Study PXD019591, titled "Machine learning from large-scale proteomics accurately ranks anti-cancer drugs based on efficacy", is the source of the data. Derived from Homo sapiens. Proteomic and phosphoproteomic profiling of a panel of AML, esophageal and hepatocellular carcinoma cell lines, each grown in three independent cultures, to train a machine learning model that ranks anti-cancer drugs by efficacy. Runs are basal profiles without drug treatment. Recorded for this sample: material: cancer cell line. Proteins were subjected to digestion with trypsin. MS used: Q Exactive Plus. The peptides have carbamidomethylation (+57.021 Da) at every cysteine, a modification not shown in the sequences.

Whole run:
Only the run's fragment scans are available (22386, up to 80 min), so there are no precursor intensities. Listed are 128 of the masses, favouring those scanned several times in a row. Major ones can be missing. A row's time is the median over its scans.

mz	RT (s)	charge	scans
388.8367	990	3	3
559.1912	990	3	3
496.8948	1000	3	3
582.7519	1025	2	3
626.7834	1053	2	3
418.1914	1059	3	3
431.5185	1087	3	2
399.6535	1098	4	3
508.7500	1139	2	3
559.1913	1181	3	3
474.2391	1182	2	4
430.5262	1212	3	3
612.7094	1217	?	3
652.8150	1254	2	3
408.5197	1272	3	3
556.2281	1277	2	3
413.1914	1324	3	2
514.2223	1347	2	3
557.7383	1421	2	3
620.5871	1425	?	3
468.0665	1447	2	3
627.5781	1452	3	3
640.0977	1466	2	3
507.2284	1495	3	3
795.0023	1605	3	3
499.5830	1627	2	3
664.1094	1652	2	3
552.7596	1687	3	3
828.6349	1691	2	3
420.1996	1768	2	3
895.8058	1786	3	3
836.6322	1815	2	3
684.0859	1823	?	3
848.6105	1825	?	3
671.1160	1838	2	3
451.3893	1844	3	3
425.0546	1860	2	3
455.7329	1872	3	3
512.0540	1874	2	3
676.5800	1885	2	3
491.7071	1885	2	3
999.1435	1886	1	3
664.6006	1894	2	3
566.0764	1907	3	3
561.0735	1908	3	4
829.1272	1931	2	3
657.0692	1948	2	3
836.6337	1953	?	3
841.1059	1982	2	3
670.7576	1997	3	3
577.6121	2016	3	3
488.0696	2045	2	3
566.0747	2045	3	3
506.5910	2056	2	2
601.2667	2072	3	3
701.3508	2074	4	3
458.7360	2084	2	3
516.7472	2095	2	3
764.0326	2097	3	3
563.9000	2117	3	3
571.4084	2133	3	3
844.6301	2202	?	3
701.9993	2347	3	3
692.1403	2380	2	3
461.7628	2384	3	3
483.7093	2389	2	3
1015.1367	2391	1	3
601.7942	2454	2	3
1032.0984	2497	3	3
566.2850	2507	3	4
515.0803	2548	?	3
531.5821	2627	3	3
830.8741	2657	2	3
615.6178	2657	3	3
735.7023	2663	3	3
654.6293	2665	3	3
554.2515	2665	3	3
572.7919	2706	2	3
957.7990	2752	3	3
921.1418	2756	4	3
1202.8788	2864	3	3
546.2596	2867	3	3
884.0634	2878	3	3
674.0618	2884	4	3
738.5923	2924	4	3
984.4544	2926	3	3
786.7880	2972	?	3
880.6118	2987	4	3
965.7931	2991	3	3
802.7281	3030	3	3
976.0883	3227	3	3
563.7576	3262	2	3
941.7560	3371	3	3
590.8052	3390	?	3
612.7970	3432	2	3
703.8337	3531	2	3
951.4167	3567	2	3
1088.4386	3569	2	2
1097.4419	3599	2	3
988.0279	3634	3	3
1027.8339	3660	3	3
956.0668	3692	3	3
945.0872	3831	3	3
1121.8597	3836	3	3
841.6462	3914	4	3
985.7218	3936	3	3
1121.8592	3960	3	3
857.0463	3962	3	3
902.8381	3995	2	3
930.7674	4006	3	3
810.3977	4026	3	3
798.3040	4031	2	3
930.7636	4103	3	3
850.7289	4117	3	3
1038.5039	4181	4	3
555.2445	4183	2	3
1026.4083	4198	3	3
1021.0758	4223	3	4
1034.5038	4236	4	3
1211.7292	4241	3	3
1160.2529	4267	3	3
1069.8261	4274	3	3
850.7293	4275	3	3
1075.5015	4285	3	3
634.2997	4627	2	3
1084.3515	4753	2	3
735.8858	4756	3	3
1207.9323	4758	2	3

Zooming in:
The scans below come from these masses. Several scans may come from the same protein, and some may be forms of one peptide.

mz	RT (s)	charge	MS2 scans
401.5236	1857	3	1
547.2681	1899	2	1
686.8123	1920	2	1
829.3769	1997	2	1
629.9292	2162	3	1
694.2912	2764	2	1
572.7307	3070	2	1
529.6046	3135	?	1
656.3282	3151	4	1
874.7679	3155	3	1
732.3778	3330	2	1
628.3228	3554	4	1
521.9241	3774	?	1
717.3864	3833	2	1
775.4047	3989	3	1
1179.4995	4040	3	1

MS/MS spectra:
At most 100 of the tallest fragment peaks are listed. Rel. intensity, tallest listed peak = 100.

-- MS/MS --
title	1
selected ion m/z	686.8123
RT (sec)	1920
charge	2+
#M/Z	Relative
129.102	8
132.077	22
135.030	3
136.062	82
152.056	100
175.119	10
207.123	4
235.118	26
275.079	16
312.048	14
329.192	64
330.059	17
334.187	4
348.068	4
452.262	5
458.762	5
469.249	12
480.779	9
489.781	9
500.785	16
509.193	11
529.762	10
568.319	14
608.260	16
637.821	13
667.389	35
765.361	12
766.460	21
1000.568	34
Matches:
- NCPHVVVGT(+79.97)PGR [confident]
From: ATP-dependent RNA helicase DDX39A (DDX39A, O00148)
Annotated peaks:
* 175.119 = y1
* 329.192 = y3
* 765.361 = y7
* 275.079 = b2
* 509.193 = b4
* 608.260 = b5
* 469.249 = y5-H3PO4
* 568.319 = y6-H3PO4
* 667.389 = y7-H3PO4
* 766.460 = y8-H3PO4
* 452.262 = y9-H3PO4(2+)
* 1000.568 = y10-H3PO4
* 500.785 = y10-H3PO4(2+)
* 637.821 = precursor-H3PO4(2+)
* 207.123 = int(PH-CO)
* 235.118 = int(PH)
* 334.187 = int(PHV)

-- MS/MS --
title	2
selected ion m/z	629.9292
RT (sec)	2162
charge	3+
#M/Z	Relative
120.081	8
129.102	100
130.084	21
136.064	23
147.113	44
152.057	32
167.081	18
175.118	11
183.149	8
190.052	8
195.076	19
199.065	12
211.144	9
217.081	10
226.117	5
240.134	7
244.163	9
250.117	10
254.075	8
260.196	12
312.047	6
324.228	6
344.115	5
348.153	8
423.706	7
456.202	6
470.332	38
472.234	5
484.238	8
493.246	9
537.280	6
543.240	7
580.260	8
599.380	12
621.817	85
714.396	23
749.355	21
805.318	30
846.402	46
Matches:
- KESESEDSS(+79.97)DDEPLIK [tentative]
- KESESEDS(+79.97)SDDEPLIK [tentative]
From: Protein DEK (DEK, P35659)
Annotated peaks, taking the likeliest candidate:
* 147.113 = y1
* 260.196 = y2
* 470.332 = y4
* 599.380 = y5
* 714.396 = y6
* 805.318 = b7
* 129.102 = y1-H2O
* 130.084 = y1-NH3
* 493.246 = y9-H3PO4(2+)
* 240.134 = b2-H2O
* 456.202 = b4-H2O
* 543.240 = b5-H2O
* 324.228 = int(PLI)

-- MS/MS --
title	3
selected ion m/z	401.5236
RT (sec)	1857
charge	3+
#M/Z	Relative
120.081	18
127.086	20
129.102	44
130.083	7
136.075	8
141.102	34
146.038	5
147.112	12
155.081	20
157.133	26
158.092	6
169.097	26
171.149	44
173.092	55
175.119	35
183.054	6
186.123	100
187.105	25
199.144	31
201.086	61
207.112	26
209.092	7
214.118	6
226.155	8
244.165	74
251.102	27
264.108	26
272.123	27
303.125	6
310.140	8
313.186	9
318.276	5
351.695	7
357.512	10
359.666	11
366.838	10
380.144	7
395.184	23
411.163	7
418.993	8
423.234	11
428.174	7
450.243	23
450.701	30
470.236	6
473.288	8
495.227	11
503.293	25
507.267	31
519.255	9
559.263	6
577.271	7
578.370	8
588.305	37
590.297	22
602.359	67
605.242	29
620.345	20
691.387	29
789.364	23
Matches:
- NVAEALGHS(+79.97)PK [confident]
From: Interferon regulatory factor 2-binding protein 1 (IRF2BP1, Q8IU81)
Annotated peaks:
* 147.112 = y1
* 244.165 = y2
* 411.163 = y3
* 605.242 = y5
* 303.125 = y5(2+)
* 359.666 = y6(2+)
* 789.364 = y7
* 395.184 = y7(2+)
* 495.227 = y9(2+)
* 214.118 = b2
* 129.102 = y1-H2O
* 226.155 = y2-H2O
* 313.186 = y3-H3PO4
* 450.243 = y4-H3PO4
* 507.267 = y5-H3PO4
* 620.345 = y6-H3PO4
* 691.387 = y7-H3PO4
* 450.701 = y8-H2O(2+)
* 186.123 = a2
* 272.123 = int(AEA)

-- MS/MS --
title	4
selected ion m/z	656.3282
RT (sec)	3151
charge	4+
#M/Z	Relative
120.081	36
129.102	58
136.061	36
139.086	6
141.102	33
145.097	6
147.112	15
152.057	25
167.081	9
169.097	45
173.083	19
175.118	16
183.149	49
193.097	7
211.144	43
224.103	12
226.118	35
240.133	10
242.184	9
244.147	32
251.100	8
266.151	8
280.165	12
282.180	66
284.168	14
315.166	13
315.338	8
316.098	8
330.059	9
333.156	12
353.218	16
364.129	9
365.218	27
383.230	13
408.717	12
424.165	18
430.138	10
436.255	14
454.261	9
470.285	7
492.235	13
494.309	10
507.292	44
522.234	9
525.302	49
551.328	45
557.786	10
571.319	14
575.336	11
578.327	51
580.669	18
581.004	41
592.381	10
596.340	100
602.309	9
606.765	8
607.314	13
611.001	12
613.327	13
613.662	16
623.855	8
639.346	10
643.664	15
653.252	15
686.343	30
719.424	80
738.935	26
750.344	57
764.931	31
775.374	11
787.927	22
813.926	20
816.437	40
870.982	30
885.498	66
Matches:
- APLATAAPPCS(+79.97)PLLKAPS(+79.97)PAGPLHK [confident]
From: CCAAT/enhancer-binding protein epsilon (CEBPE, Q15744)
Annotated peaks:
* 147.112 = y1
* 284.168 = y2
* 494.309 = y4
* 551.328 = y5
* 719.424 = y7
* 492.235 = y9(2+)
* 169.097 = b2
* 282.180 = b3
* 353.218 = b4
* 454.261 = b5
* 525.302 = b6
* 596.340 = b7
* 129.102 = y1-H2O
* 885.498 = y9-H3PO4
* 639.346 = y12-H2O(2+)
* 787.927 = y15-H3PO4(2+)
* 436.255 = b5-H2O
* 507.292 = b6-H2O
* 578.327 = b7-H2O
* 141.102 = a2
* 226.118 = int(PAG)
* 240.133 = int(AAP)
* 266.151 = int(APP)
* 315.166 = int(ATAA)
* 383.230 = int(PLAT)

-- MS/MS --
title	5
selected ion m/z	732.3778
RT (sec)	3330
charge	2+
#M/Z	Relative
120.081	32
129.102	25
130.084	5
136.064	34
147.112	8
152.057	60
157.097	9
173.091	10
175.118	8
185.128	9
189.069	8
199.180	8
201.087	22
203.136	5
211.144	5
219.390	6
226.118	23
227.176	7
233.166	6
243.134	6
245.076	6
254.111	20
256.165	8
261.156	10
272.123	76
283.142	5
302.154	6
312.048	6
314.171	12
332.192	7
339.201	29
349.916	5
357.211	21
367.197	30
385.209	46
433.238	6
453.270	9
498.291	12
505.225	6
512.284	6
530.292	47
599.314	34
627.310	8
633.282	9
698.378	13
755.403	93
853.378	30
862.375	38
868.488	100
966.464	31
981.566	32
Matches:
- EAALILGVS(+79.97)PTANK [confident]
From: Mitochondrial import inner membrane translocase subunit TIM14 (DNAJC19, Q96DA6)
Annotated peaks:
* 147.112 = y1
* 261.156 = y2
* 332.192 = y3
* 433.238 = y4
* 530.292 = y5
* 853.378 = y8
* 966.464 = y9
* 201.087 = b2
* 272.123 = b3
* 385.209 = b4
* 498.291 = b5
* 129.102 = y1-H2O
* 130.084 = y1-NH3
* 512.284 = y5-H2O
* 599.314 = y6-H3PO4
* 698.378 = y7-H3PO4
* 755.403 = y8-H3PO4
* 868.488 = y9-H3PO4
* 981.566 = y10-H3PO4
* 254.111 = b3-H2O
* 367.197 = b4-H2O
* 173.091 = a2
* 357.211 = a4
* 157.097 = int(GV)
* 185.128 = int(AL)
* 199.180 = int(LI-CO)
* 227.176 = int(LI)
* 256.165 = int(AAL)

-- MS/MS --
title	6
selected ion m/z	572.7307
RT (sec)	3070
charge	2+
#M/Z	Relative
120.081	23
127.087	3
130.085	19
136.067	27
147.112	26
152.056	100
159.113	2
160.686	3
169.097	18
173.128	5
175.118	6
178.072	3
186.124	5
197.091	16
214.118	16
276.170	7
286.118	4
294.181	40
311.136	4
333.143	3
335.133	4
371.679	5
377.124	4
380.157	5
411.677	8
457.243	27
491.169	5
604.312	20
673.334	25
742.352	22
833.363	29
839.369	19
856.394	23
Matches:
- VNCS(+79.97)FYFK [confident]
From: Splicing factor U2AF 35 kDa subunit (U2AF1, Q01081) (or a close relative)
Annotated peaks:
* 147.112 = y1
* 294.181 = y2
* 457.243 = y3
* 604.312 = y4
* 214.118 = b2
* 130.085 = y1-NH3
* 276.170 = y2-H2O
* 673.334 = y5-H3PO4
* 833.363 = y6-H3PO4
* 197.091 = b2-NH3
* 186.124 = a2
* 311.136 = int(FY)
* 120.081 = Imm-F

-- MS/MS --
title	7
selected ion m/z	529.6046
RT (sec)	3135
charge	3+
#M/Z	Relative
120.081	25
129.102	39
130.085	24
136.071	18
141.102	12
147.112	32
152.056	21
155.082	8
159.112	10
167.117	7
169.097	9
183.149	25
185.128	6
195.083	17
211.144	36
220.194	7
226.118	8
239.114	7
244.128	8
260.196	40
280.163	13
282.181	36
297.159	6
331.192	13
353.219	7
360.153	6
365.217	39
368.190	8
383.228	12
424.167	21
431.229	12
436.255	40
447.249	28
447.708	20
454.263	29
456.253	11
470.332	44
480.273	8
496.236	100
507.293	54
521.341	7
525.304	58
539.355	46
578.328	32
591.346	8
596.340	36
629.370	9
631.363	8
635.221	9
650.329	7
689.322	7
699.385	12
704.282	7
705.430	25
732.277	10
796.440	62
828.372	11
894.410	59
Against scan 4, this peptide measures about 1035.49 Da lighter. Shared peaks include scan 4's b2, b3, b4, b5, b6, b7 and y1.
Matches:
- APLATAAPPCS(+79.97)PLLK [confident]
From: CCAAT/enhancer-binding protein epsilon (CEBPE, Q15744)
Annotated peaks:
* 147.112 = y1
* 260.196 = y2
* 470.332 = y4
* 894.410 = y7
* 447.708 = y7(2+)
* 496.236 = y8(2+)
* 169.097 = b2
* 282.181 = b3
* 353.219 = b4
* 454.263 = b5
* 525.304 = b6
* 596.340 = b7
* 129.102 = y1-H2O
* 130.085 = y1-NH3
* 539.355 = y5-H3PO4
* 699.385 = y6-H3PO4
* 796.440 = y7-H3PO4
* 447.249 = y8-H3PO4(2+)
* 436.255 = b5-H2O
* 507.293 = b6-H2O
* 578.328 = b7-H2O
* 141.102 = a2
* 183.149 = int(PL-CO)
* 185.128 = int(LA)
* 211.144 = int(PL)
* 226.118 = int(ATA-H2O)
* 244.128 = int(ATA)
* 383.228 = int(PLAT)
* 635.221 = int(PCS(+79.97)PL)
* 732.277 = int(PPCS(+79.97)PL)

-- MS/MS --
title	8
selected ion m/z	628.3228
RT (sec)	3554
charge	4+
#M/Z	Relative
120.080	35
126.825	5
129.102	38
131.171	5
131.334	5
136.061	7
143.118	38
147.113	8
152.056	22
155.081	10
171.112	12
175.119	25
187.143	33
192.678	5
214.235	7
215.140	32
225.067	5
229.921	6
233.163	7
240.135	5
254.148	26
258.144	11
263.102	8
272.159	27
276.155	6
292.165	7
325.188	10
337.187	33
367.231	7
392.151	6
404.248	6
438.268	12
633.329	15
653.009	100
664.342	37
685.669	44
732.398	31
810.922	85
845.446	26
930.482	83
Matches:
- GLTLAPGLS(+79.97)PARPLFGSDFEKEK [fairly confident]
From: Interferon regulatory factor 2-binding protein 1 (IRF2BP1, Q8IU81)
Annotated peaks:
* 147.113 = y1
* 276.155 = y2
* 404.248 = y3
* 810.922 = y14(2+)
* 685.669 = y18(3+)
* 171.112 = b2
* 272.159 = b3
* 129.102 = y1-H2O
* 258.144 = y2-H2O
* 930.482 = y17-H3PO4(2+)
* 254.148 = b3-H2O
* 367.231 = b4-H2O
* 438.268 = b5-H2O
* 143.118 = a2
* 155.081 = int(PG)
* 187.143 = int(LT-CO)
* 215.140 = int(LT)
* 263.102 = int(DF)
* 120.080 = Imm-F

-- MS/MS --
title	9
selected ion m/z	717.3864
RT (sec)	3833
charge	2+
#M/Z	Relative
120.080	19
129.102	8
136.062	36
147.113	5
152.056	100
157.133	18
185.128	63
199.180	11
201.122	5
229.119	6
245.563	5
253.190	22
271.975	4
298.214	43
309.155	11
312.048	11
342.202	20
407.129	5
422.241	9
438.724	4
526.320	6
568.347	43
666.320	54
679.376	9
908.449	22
Matches:
- IAILDIEPQT(+79.97)LK [fairly confident]
From: 55 kDa erythrocyte membrane protein (MPP1, Q00013)
Annotated peaks:
* 147.113 = y1
* 666.320 = y5
* 908.449 = y7
* 185.128 = b2
* 298.214 = b3
* 526.320 = b5
* 129.102 = y1-H2O
* 568.347 = y5-H3PO4
* 157.133 = a2
* 201.122 = int(LD-CO)
* 229.119 = int(LD)
* 342.202 = int(ILD)
* 407.129 = int(PQT(+79.97))

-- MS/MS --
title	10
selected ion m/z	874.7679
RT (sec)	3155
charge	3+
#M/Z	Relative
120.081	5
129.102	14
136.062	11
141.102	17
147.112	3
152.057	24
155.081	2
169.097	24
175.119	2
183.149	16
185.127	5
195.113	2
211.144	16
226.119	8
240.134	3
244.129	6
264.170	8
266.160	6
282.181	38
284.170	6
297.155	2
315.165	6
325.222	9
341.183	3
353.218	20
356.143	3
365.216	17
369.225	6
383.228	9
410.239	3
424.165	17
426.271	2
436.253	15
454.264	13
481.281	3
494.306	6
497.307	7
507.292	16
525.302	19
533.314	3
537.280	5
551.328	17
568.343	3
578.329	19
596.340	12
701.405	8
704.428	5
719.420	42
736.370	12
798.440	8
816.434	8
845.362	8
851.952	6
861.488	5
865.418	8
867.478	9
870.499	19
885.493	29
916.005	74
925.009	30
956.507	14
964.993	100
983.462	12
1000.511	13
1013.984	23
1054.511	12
The same neutral mass as scan 4, at another charge and at about the same time. Shared peaks include that scan's b5, b6, b7, y1, y2, y4, y5 and y7.
Matches:
- APLATAAPPCS(+79.97)PLLKAPS(+79.97)PAGPLHK [confident]
From: CCAAT/enhancer-binding protein epsilon (CEBPE, Q15744)
Annotated peaks:
* 147.112 = y1
* 284.170 = y2
* 494.306 = y4
* 551.328 = y5
* 719.420 = y7
* 983.462 = y9
* 1054.511 = y10
* 1013.984 = y18(2+)
* 169.097 = b2
* 282.181 = b3
* 353.218 = b4
* 454.264 = b5
* 525.302 = b6
* 596.340 = b7
* 129.102 = y1-H2O
* 266.160 = y2-H2O
* 885.493 = y9-H3PO4
* 704.428 = y14-H3PO4(2+)
* 964.993 = y18-H3PO4(2+)
* 1000.511 = y19-H3PO4(2+)
* 264.170 = b3-H2O
* 436.253 = b5-H2O
* 507.292 = b6-H2O
* 578.329 = b7-H2O
* 141.102 = a2
* 325.222 = a4
* 426.271 = a5
* 497.307 = a6
* 568.343 = a7
* 155.081 = int(GP)
* 183.149 = int(PL-CO)
* 185.127 = int(LA)
* 195.113 = int(PP)
* 211.144 = int(PL)
* 226.119 = int(PAG)
* 240.134 = int(AAP)
* 244.129 = int(ATA)
* 315.165 = int(ATAA)
* 341.183 = int(TAAP)
* 383.228 = int(PLAT)

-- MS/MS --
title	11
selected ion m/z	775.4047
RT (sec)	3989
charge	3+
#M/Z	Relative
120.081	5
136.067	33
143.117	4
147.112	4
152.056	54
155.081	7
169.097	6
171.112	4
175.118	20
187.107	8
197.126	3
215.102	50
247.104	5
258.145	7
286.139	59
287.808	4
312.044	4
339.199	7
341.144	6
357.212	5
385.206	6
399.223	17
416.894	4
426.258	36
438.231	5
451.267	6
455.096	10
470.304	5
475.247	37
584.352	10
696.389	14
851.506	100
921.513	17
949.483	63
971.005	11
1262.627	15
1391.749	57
Matches:
- VDAVLVTHPGADSLPGLNS(+79.97)LLR [fairly confident]
From: Microtubule-associated protein 1S (MAP1S, Q66K74)
Annotated peaks:
* 175.118 = y1
* 949.483 = y8
* 475.247 = y8(2+)
* 215.102 = b2
* 286.139 = b3
* 385.206 = b4
* 1262.627 = b13
* 470.304 = y4-H3PO4
* 584.352 = y5-H3PO4
* 851.506 = y8-H3PO4
* 426.258 = y8-H3PO4(2+)
* 1391.749 = y14-H3PO4
* 696.389 = y14-H3PO4(2+)
* 921.513 = y18-H3PO4(2+)
* 187.107 = a2
* 258.145 = a3
* 357.212 = a4
* 143.117 = int(AV-CO)
* 155.081 = int(PG)
* 171.112 = int(AV)
* 341.144 = int(PGAD)
* 399.223 = int(DAVL)
* 451.267 = int(LVTH)

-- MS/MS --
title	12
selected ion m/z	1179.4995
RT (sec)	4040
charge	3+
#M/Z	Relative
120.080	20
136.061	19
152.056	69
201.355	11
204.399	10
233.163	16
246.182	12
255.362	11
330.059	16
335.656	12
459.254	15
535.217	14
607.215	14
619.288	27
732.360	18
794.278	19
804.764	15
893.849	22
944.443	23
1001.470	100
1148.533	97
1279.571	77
Matches:
- LFPNSLDQTDMHGDS(+79.97)EYNIMFGPDICGPGTK [doubtful]
- LFPNS(+79.97)LDQTDMHGDSEYNIMFGPDICGPGTK [doubtful]
- LFPNSLDQT(+79.97)DMHGDSEYNIMFGPDICGPGTK [doubtful]
- LFPNSLDQTDMHGDSEY(+79.97)NIMFGPDICGPGTK [doubtful]
From: Calreticulin (CALR, P27797), if the peptide is right
Annotated peaks, taking the likeliest candidate:
* 459.254 = y5
* 619.288 = y6
* 732.360 = y7
* 944.443 = y9
* 1001.470 = y10
* 1148.533 = y11
* 1279.571 = y12
* 233.163 = a2
* 120.080 = Imm-F

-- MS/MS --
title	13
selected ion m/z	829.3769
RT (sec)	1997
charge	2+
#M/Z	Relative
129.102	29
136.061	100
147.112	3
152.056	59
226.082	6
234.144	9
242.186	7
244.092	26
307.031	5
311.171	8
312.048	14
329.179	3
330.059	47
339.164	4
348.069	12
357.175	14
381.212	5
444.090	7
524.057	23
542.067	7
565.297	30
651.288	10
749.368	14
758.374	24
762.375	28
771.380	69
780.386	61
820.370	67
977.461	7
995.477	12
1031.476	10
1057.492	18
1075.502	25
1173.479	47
Matches:
- ENIKPNETS(+79.97)PSFSK [leaning]
- ENIKPNET(+79.97)SPSFSK [doubtful]
From: Ataxin-2 (ATXN2, Q99700)
Annotated peaks, taking the likeliest candidate:
* 147.112 = y1
* 234.144 = y2
* 381.212 = y3
* 565.297 = y5
* 1173.479 = y10
* 651.288 = y11(2+)
* 244.092 = b2
* 357.175 = b3
* 129.102 = y1-H2O
* 1075.502 = y10-H3PO4
* 226.082 = b2-H2O
* 339.164 = b3-H2O
* 995.477 = b9-H3PO4
* 329.179 = a3
* 780.386 = precursor-H3PO4(2+)
* 820.370 = precursor-H2O(2+)

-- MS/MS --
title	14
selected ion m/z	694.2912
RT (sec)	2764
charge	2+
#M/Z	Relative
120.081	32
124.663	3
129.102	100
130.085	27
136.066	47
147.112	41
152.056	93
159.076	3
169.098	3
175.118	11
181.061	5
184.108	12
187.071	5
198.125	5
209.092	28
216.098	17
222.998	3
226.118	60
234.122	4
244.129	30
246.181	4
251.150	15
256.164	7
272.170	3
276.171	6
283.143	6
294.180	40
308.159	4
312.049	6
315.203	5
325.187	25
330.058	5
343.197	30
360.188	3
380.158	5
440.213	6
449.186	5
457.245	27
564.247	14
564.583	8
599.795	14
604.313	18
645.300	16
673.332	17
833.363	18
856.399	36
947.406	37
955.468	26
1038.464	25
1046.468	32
Compared with scan 6, this peptide measures about 243.12 Da heavier. Recurring here: that scan's y1, y2 and y4.
Matches:
- DKVNCS(+79.97)FYFK [confident]
From: Splicing factor U2AF 35 kDa subunit (U2AF1, Q01081) (or a close relative)
Annotated peaks:
* 147.112 = y1
* 294.180 = y2
* 604.313 = y4
* 244.129 = b2
* 343.197 = b3
* 129.102 = y1-H2O
* 130.085 = y1-NH3
* 276.171 = y2-H2O
* 673.332 = y5-H3PO4
* 947.406 = y7-H3PO4
* 1046.468 = y8-H3PO4
* 226.118 = b2-H2O
* 325.187 = b3-H2O
* 440.213 = b4-NH3
* 833.363 = b7-H3PO4
* 315.203 = a3
* 645.300 = precursor-H3PO4(2+)
* 120.081 = Imm-F

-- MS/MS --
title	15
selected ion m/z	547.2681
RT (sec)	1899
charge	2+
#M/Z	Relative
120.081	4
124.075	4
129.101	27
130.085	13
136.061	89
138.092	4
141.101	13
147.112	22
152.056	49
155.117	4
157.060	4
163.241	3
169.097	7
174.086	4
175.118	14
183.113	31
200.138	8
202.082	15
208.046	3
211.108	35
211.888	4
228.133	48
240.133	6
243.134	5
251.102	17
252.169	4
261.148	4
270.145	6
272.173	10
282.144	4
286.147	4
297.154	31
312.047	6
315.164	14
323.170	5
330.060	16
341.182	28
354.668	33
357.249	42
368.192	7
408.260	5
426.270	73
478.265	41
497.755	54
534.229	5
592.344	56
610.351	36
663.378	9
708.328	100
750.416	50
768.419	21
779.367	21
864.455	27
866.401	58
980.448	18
Matches:
- INSAPSS(+79.97)PIK [confident]
From: Transcription factor E2F8 (E2F8, A0AVK6)
Annotated peaks:
* 147.112 = y1
* 357.249 = y3
* 708.328 = y6
* 354.668 = y6(2+)
* 779.367 = y7
* 866.401 = y8
* 980.448 = y9
* 228.133 = b2
* 315.164 = b3
* 129.101 = y1-H2O
* 130.085 = y1-NH3
* 426.270 = y4-H3PO4
* 610.351 = y6-H3PO4
* 768.419 = y8-H3PO4
* 211.108 = b2-NH3
* 297.154 = b3-H2O
* 368.192 = b4-H2O
* 200.138 = a2
* 141.101 = int(AP-CO)
* 169.097 = int(AP)
* 174.086 = int(NS-CO)
* 202.082 = int(NS)

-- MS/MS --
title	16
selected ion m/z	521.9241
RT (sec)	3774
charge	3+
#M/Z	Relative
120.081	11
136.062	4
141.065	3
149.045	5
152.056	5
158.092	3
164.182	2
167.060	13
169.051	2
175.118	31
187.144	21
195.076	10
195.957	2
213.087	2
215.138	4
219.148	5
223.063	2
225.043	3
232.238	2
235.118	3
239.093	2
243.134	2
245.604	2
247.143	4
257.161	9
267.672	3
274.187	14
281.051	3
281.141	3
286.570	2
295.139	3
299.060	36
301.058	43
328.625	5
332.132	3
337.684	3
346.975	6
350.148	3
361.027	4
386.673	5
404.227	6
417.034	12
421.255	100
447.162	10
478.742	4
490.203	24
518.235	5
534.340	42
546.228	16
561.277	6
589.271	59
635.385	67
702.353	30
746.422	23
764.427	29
Matches:
- AS(+79.97)PHDVLETIFVR [confident]
From: Autophagy-related protein 13 (ATG13, O75143)
Annotated peaks:
* 175.118 = y1
* 274.187 = y2
* 421.255 = y3
* 534.340 = y4
* 267.672 = y4(2+)
* 635.385 = y5
* 764.427 = y6
* 158.092 = y1-NH3
* 257.161 = y2-NH3
* 404.227 = y3-NH3
* 746.422 = y6-H2O
* 141.065 = b2-H3PO4
* 490.203 = b5-H3PO4
* 245.604 = b5-H3PO4(2+)
* 589.271 = b6-H3PO4
* 295.139 = b6-H3PO4(2+)
* 702.353 = b7-H3PO4
* 187.144 = int(TI-CO)
* 215.138 = int(TI)
* 219.148 = int(FV-CO)
* 235.118 = int(PH)
* 243.134 = int(LE)
* 247.143 = int(FV)
* 350.148 = int(PHD)
* 120.081 = Imm-F

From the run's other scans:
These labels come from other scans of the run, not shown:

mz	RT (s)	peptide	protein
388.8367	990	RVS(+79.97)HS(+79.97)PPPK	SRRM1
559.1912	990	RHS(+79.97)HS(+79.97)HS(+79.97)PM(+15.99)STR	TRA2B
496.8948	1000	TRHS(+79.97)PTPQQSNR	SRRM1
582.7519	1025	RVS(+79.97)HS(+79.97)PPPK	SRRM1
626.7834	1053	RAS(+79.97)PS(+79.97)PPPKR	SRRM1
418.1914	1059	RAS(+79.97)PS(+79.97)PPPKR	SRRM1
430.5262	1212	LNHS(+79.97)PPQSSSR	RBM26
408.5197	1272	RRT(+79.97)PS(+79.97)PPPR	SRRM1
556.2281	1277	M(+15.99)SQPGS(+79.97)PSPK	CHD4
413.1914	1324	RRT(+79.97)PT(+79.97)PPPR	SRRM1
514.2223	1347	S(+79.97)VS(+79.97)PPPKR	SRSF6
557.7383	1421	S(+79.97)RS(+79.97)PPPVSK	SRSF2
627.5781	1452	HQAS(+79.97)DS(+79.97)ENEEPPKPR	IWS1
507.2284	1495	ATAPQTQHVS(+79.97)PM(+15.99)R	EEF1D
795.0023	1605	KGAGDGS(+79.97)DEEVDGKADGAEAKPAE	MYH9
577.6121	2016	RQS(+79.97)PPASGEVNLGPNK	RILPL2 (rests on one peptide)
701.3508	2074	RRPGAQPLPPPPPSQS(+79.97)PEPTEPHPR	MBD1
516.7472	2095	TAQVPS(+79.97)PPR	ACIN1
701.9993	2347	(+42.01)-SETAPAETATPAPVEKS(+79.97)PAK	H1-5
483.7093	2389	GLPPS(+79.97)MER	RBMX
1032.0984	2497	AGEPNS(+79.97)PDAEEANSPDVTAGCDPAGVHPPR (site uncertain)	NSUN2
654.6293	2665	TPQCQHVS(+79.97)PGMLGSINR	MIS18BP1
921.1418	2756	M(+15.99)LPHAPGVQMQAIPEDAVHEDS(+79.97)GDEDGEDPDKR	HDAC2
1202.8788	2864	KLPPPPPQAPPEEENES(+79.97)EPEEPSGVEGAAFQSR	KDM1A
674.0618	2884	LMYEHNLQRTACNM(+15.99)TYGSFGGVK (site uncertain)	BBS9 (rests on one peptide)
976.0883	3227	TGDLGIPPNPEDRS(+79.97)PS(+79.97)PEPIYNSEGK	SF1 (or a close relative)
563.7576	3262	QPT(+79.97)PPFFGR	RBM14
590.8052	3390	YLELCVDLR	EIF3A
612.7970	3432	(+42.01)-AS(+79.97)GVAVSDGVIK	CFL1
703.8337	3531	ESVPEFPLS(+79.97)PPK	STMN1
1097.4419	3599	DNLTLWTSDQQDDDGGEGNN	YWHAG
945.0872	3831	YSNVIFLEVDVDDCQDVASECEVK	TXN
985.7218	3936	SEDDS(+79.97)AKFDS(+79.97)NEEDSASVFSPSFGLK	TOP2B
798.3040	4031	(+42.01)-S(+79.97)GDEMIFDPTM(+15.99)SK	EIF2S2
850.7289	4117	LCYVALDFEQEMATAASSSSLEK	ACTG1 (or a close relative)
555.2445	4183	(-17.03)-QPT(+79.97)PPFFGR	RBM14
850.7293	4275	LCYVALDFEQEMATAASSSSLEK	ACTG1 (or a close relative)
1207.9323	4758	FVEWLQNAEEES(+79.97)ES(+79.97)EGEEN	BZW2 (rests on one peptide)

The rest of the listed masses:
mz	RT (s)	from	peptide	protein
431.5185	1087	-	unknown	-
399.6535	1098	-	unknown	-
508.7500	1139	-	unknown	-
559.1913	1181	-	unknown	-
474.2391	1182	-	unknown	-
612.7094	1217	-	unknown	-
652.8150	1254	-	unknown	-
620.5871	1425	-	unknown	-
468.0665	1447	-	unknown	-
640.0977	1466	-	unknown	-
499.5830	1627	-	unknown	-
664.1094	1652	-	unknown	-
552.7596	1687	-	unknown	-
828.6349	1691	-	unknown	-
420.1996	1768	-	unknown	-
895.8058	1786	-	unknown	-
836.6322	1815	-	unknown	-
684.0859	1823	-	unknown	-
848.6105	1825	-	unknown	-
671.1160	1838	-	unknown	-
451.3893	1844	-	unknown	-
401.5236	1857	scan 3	NVAEALGHS(+79.97)PK	IRF2BP1
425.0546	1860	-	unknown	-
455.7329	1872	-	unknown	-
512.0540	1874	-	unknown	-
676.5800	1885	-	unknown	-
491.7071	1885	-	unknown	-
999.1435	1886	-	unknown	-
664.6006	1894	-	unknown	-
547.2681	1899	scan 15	INSAPSS(+79.97)PIK	E2F8
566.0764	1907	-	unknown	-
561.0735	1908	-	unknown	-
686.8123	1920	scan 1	NCPHVVVGT(+79.97)PGR	DDX39A
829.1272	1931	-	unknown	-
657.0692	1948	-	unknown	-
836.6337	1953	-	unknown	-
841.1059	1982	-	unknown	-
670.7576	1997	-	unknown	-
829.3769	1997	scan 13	ENIKPNETS(+79.97)PSFSK (site uncertain)	ATXN2
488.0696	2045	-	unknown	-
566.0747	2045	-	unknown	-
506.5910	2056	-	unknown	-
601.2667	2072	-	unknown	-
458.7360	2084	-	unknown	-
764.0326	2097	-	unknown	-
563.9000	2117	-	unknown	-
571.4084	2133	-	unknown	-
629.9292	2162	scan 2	KESESEDSS(+79.97)DDEPLIK (site uncertain)	DEK
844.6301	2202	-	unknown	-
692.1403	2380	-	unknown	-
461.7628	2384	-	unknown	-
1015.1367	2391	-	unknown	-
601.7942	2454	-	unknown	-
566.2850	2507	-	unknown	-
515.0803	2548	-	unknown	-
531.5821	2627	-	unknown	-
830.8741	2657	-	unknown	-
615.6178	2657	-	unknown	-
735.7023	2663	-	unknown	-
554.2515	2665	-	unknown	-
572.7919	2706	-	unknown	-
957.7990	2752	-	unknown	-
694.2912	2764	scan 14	DKVNCS(+79.97)FYFK	U2AF1 (or a close relative)
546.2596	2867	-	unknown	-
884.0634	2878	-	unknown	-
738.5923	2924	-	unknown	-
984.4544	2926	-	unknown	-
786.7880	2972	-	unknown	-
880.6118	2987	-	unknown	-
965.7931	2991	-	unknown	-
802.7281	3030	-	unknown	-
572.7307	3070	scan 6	VNCS(+79.97)FYFK	U2AF1 (or a close relative)
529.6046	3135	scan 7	APLATAAPPCS(+79.97)PLLK	CEBPE
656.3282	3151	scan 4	APLATAAPPCS(+79.97)PLLKAPS(+79.97)PAGPLHK	CEBPE
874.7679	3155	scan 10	APLATAAPPCS(+79.97)PLLKAPS(+79.97)PAGPLHK	CEBPE
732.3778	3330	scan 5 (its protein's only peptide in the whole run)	EAALILGVS(+79.97)PTANK	DNAJC19 (rests on one peptide)
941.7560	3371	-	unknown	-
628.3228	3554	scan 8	GLTLAPGLS(+79.97)PARPLFGSDFEKEK	IRF2BP1
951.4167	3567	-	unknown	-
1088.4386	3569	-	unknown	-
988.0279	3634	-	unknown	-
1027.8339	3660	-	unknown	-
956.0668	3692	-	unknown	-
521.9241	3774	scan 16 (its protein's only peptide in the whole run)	AS(+79.97)PHDVLETIFVR	ATG13 (rests on one peptide)
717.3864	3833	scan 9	IAILDIEPQT(+79.97)LK	MPP1
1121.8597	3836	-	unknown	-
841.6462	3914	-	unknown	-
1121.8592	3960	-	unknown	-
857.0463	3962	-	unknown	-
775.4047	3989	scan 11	VDAVLVTHPGADSLPGLNS(+79.97)LLR	MAP1S
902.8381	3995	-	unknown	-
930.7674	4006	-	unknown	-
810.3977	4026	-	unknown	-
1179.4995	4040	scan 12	LFPNSLDQTDMHGDS(+79.97)EYNIMFGPDICGPGTK (only a guess)	CALR, if the peptide is right
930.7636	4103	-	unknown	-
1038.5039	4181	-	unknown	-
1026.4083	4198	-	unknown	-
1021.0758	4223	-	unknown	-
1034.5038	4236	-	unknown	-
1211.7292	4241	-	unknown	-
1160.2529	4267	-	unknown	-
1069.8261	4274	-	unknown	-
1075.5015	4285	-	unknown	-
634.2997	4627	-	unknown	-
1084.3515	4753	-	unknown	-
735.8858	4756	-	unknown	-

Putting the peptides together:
- Scans 3 and 8: 2 peptides of Interferon regulatory factor 2-binding protein 1 (IRF2BP1, Q8IU81). These scans cover residues 178-200 and 428-438 of its 584 residues.
- Scans 4, 7 and 10: 2 peptides of CCAAT/enhancer-binding protein epsilon (CEBPE, Q15744). These scans cover residues 171-195 of its 281 residues.
- Scans 6 and 14: 2 peptides of Splicing factor U2AF 35 kDa subunit (U2AF1, Q01081). These scans cover residues 14-23 of its 240 residues. Each could also come from a close relative.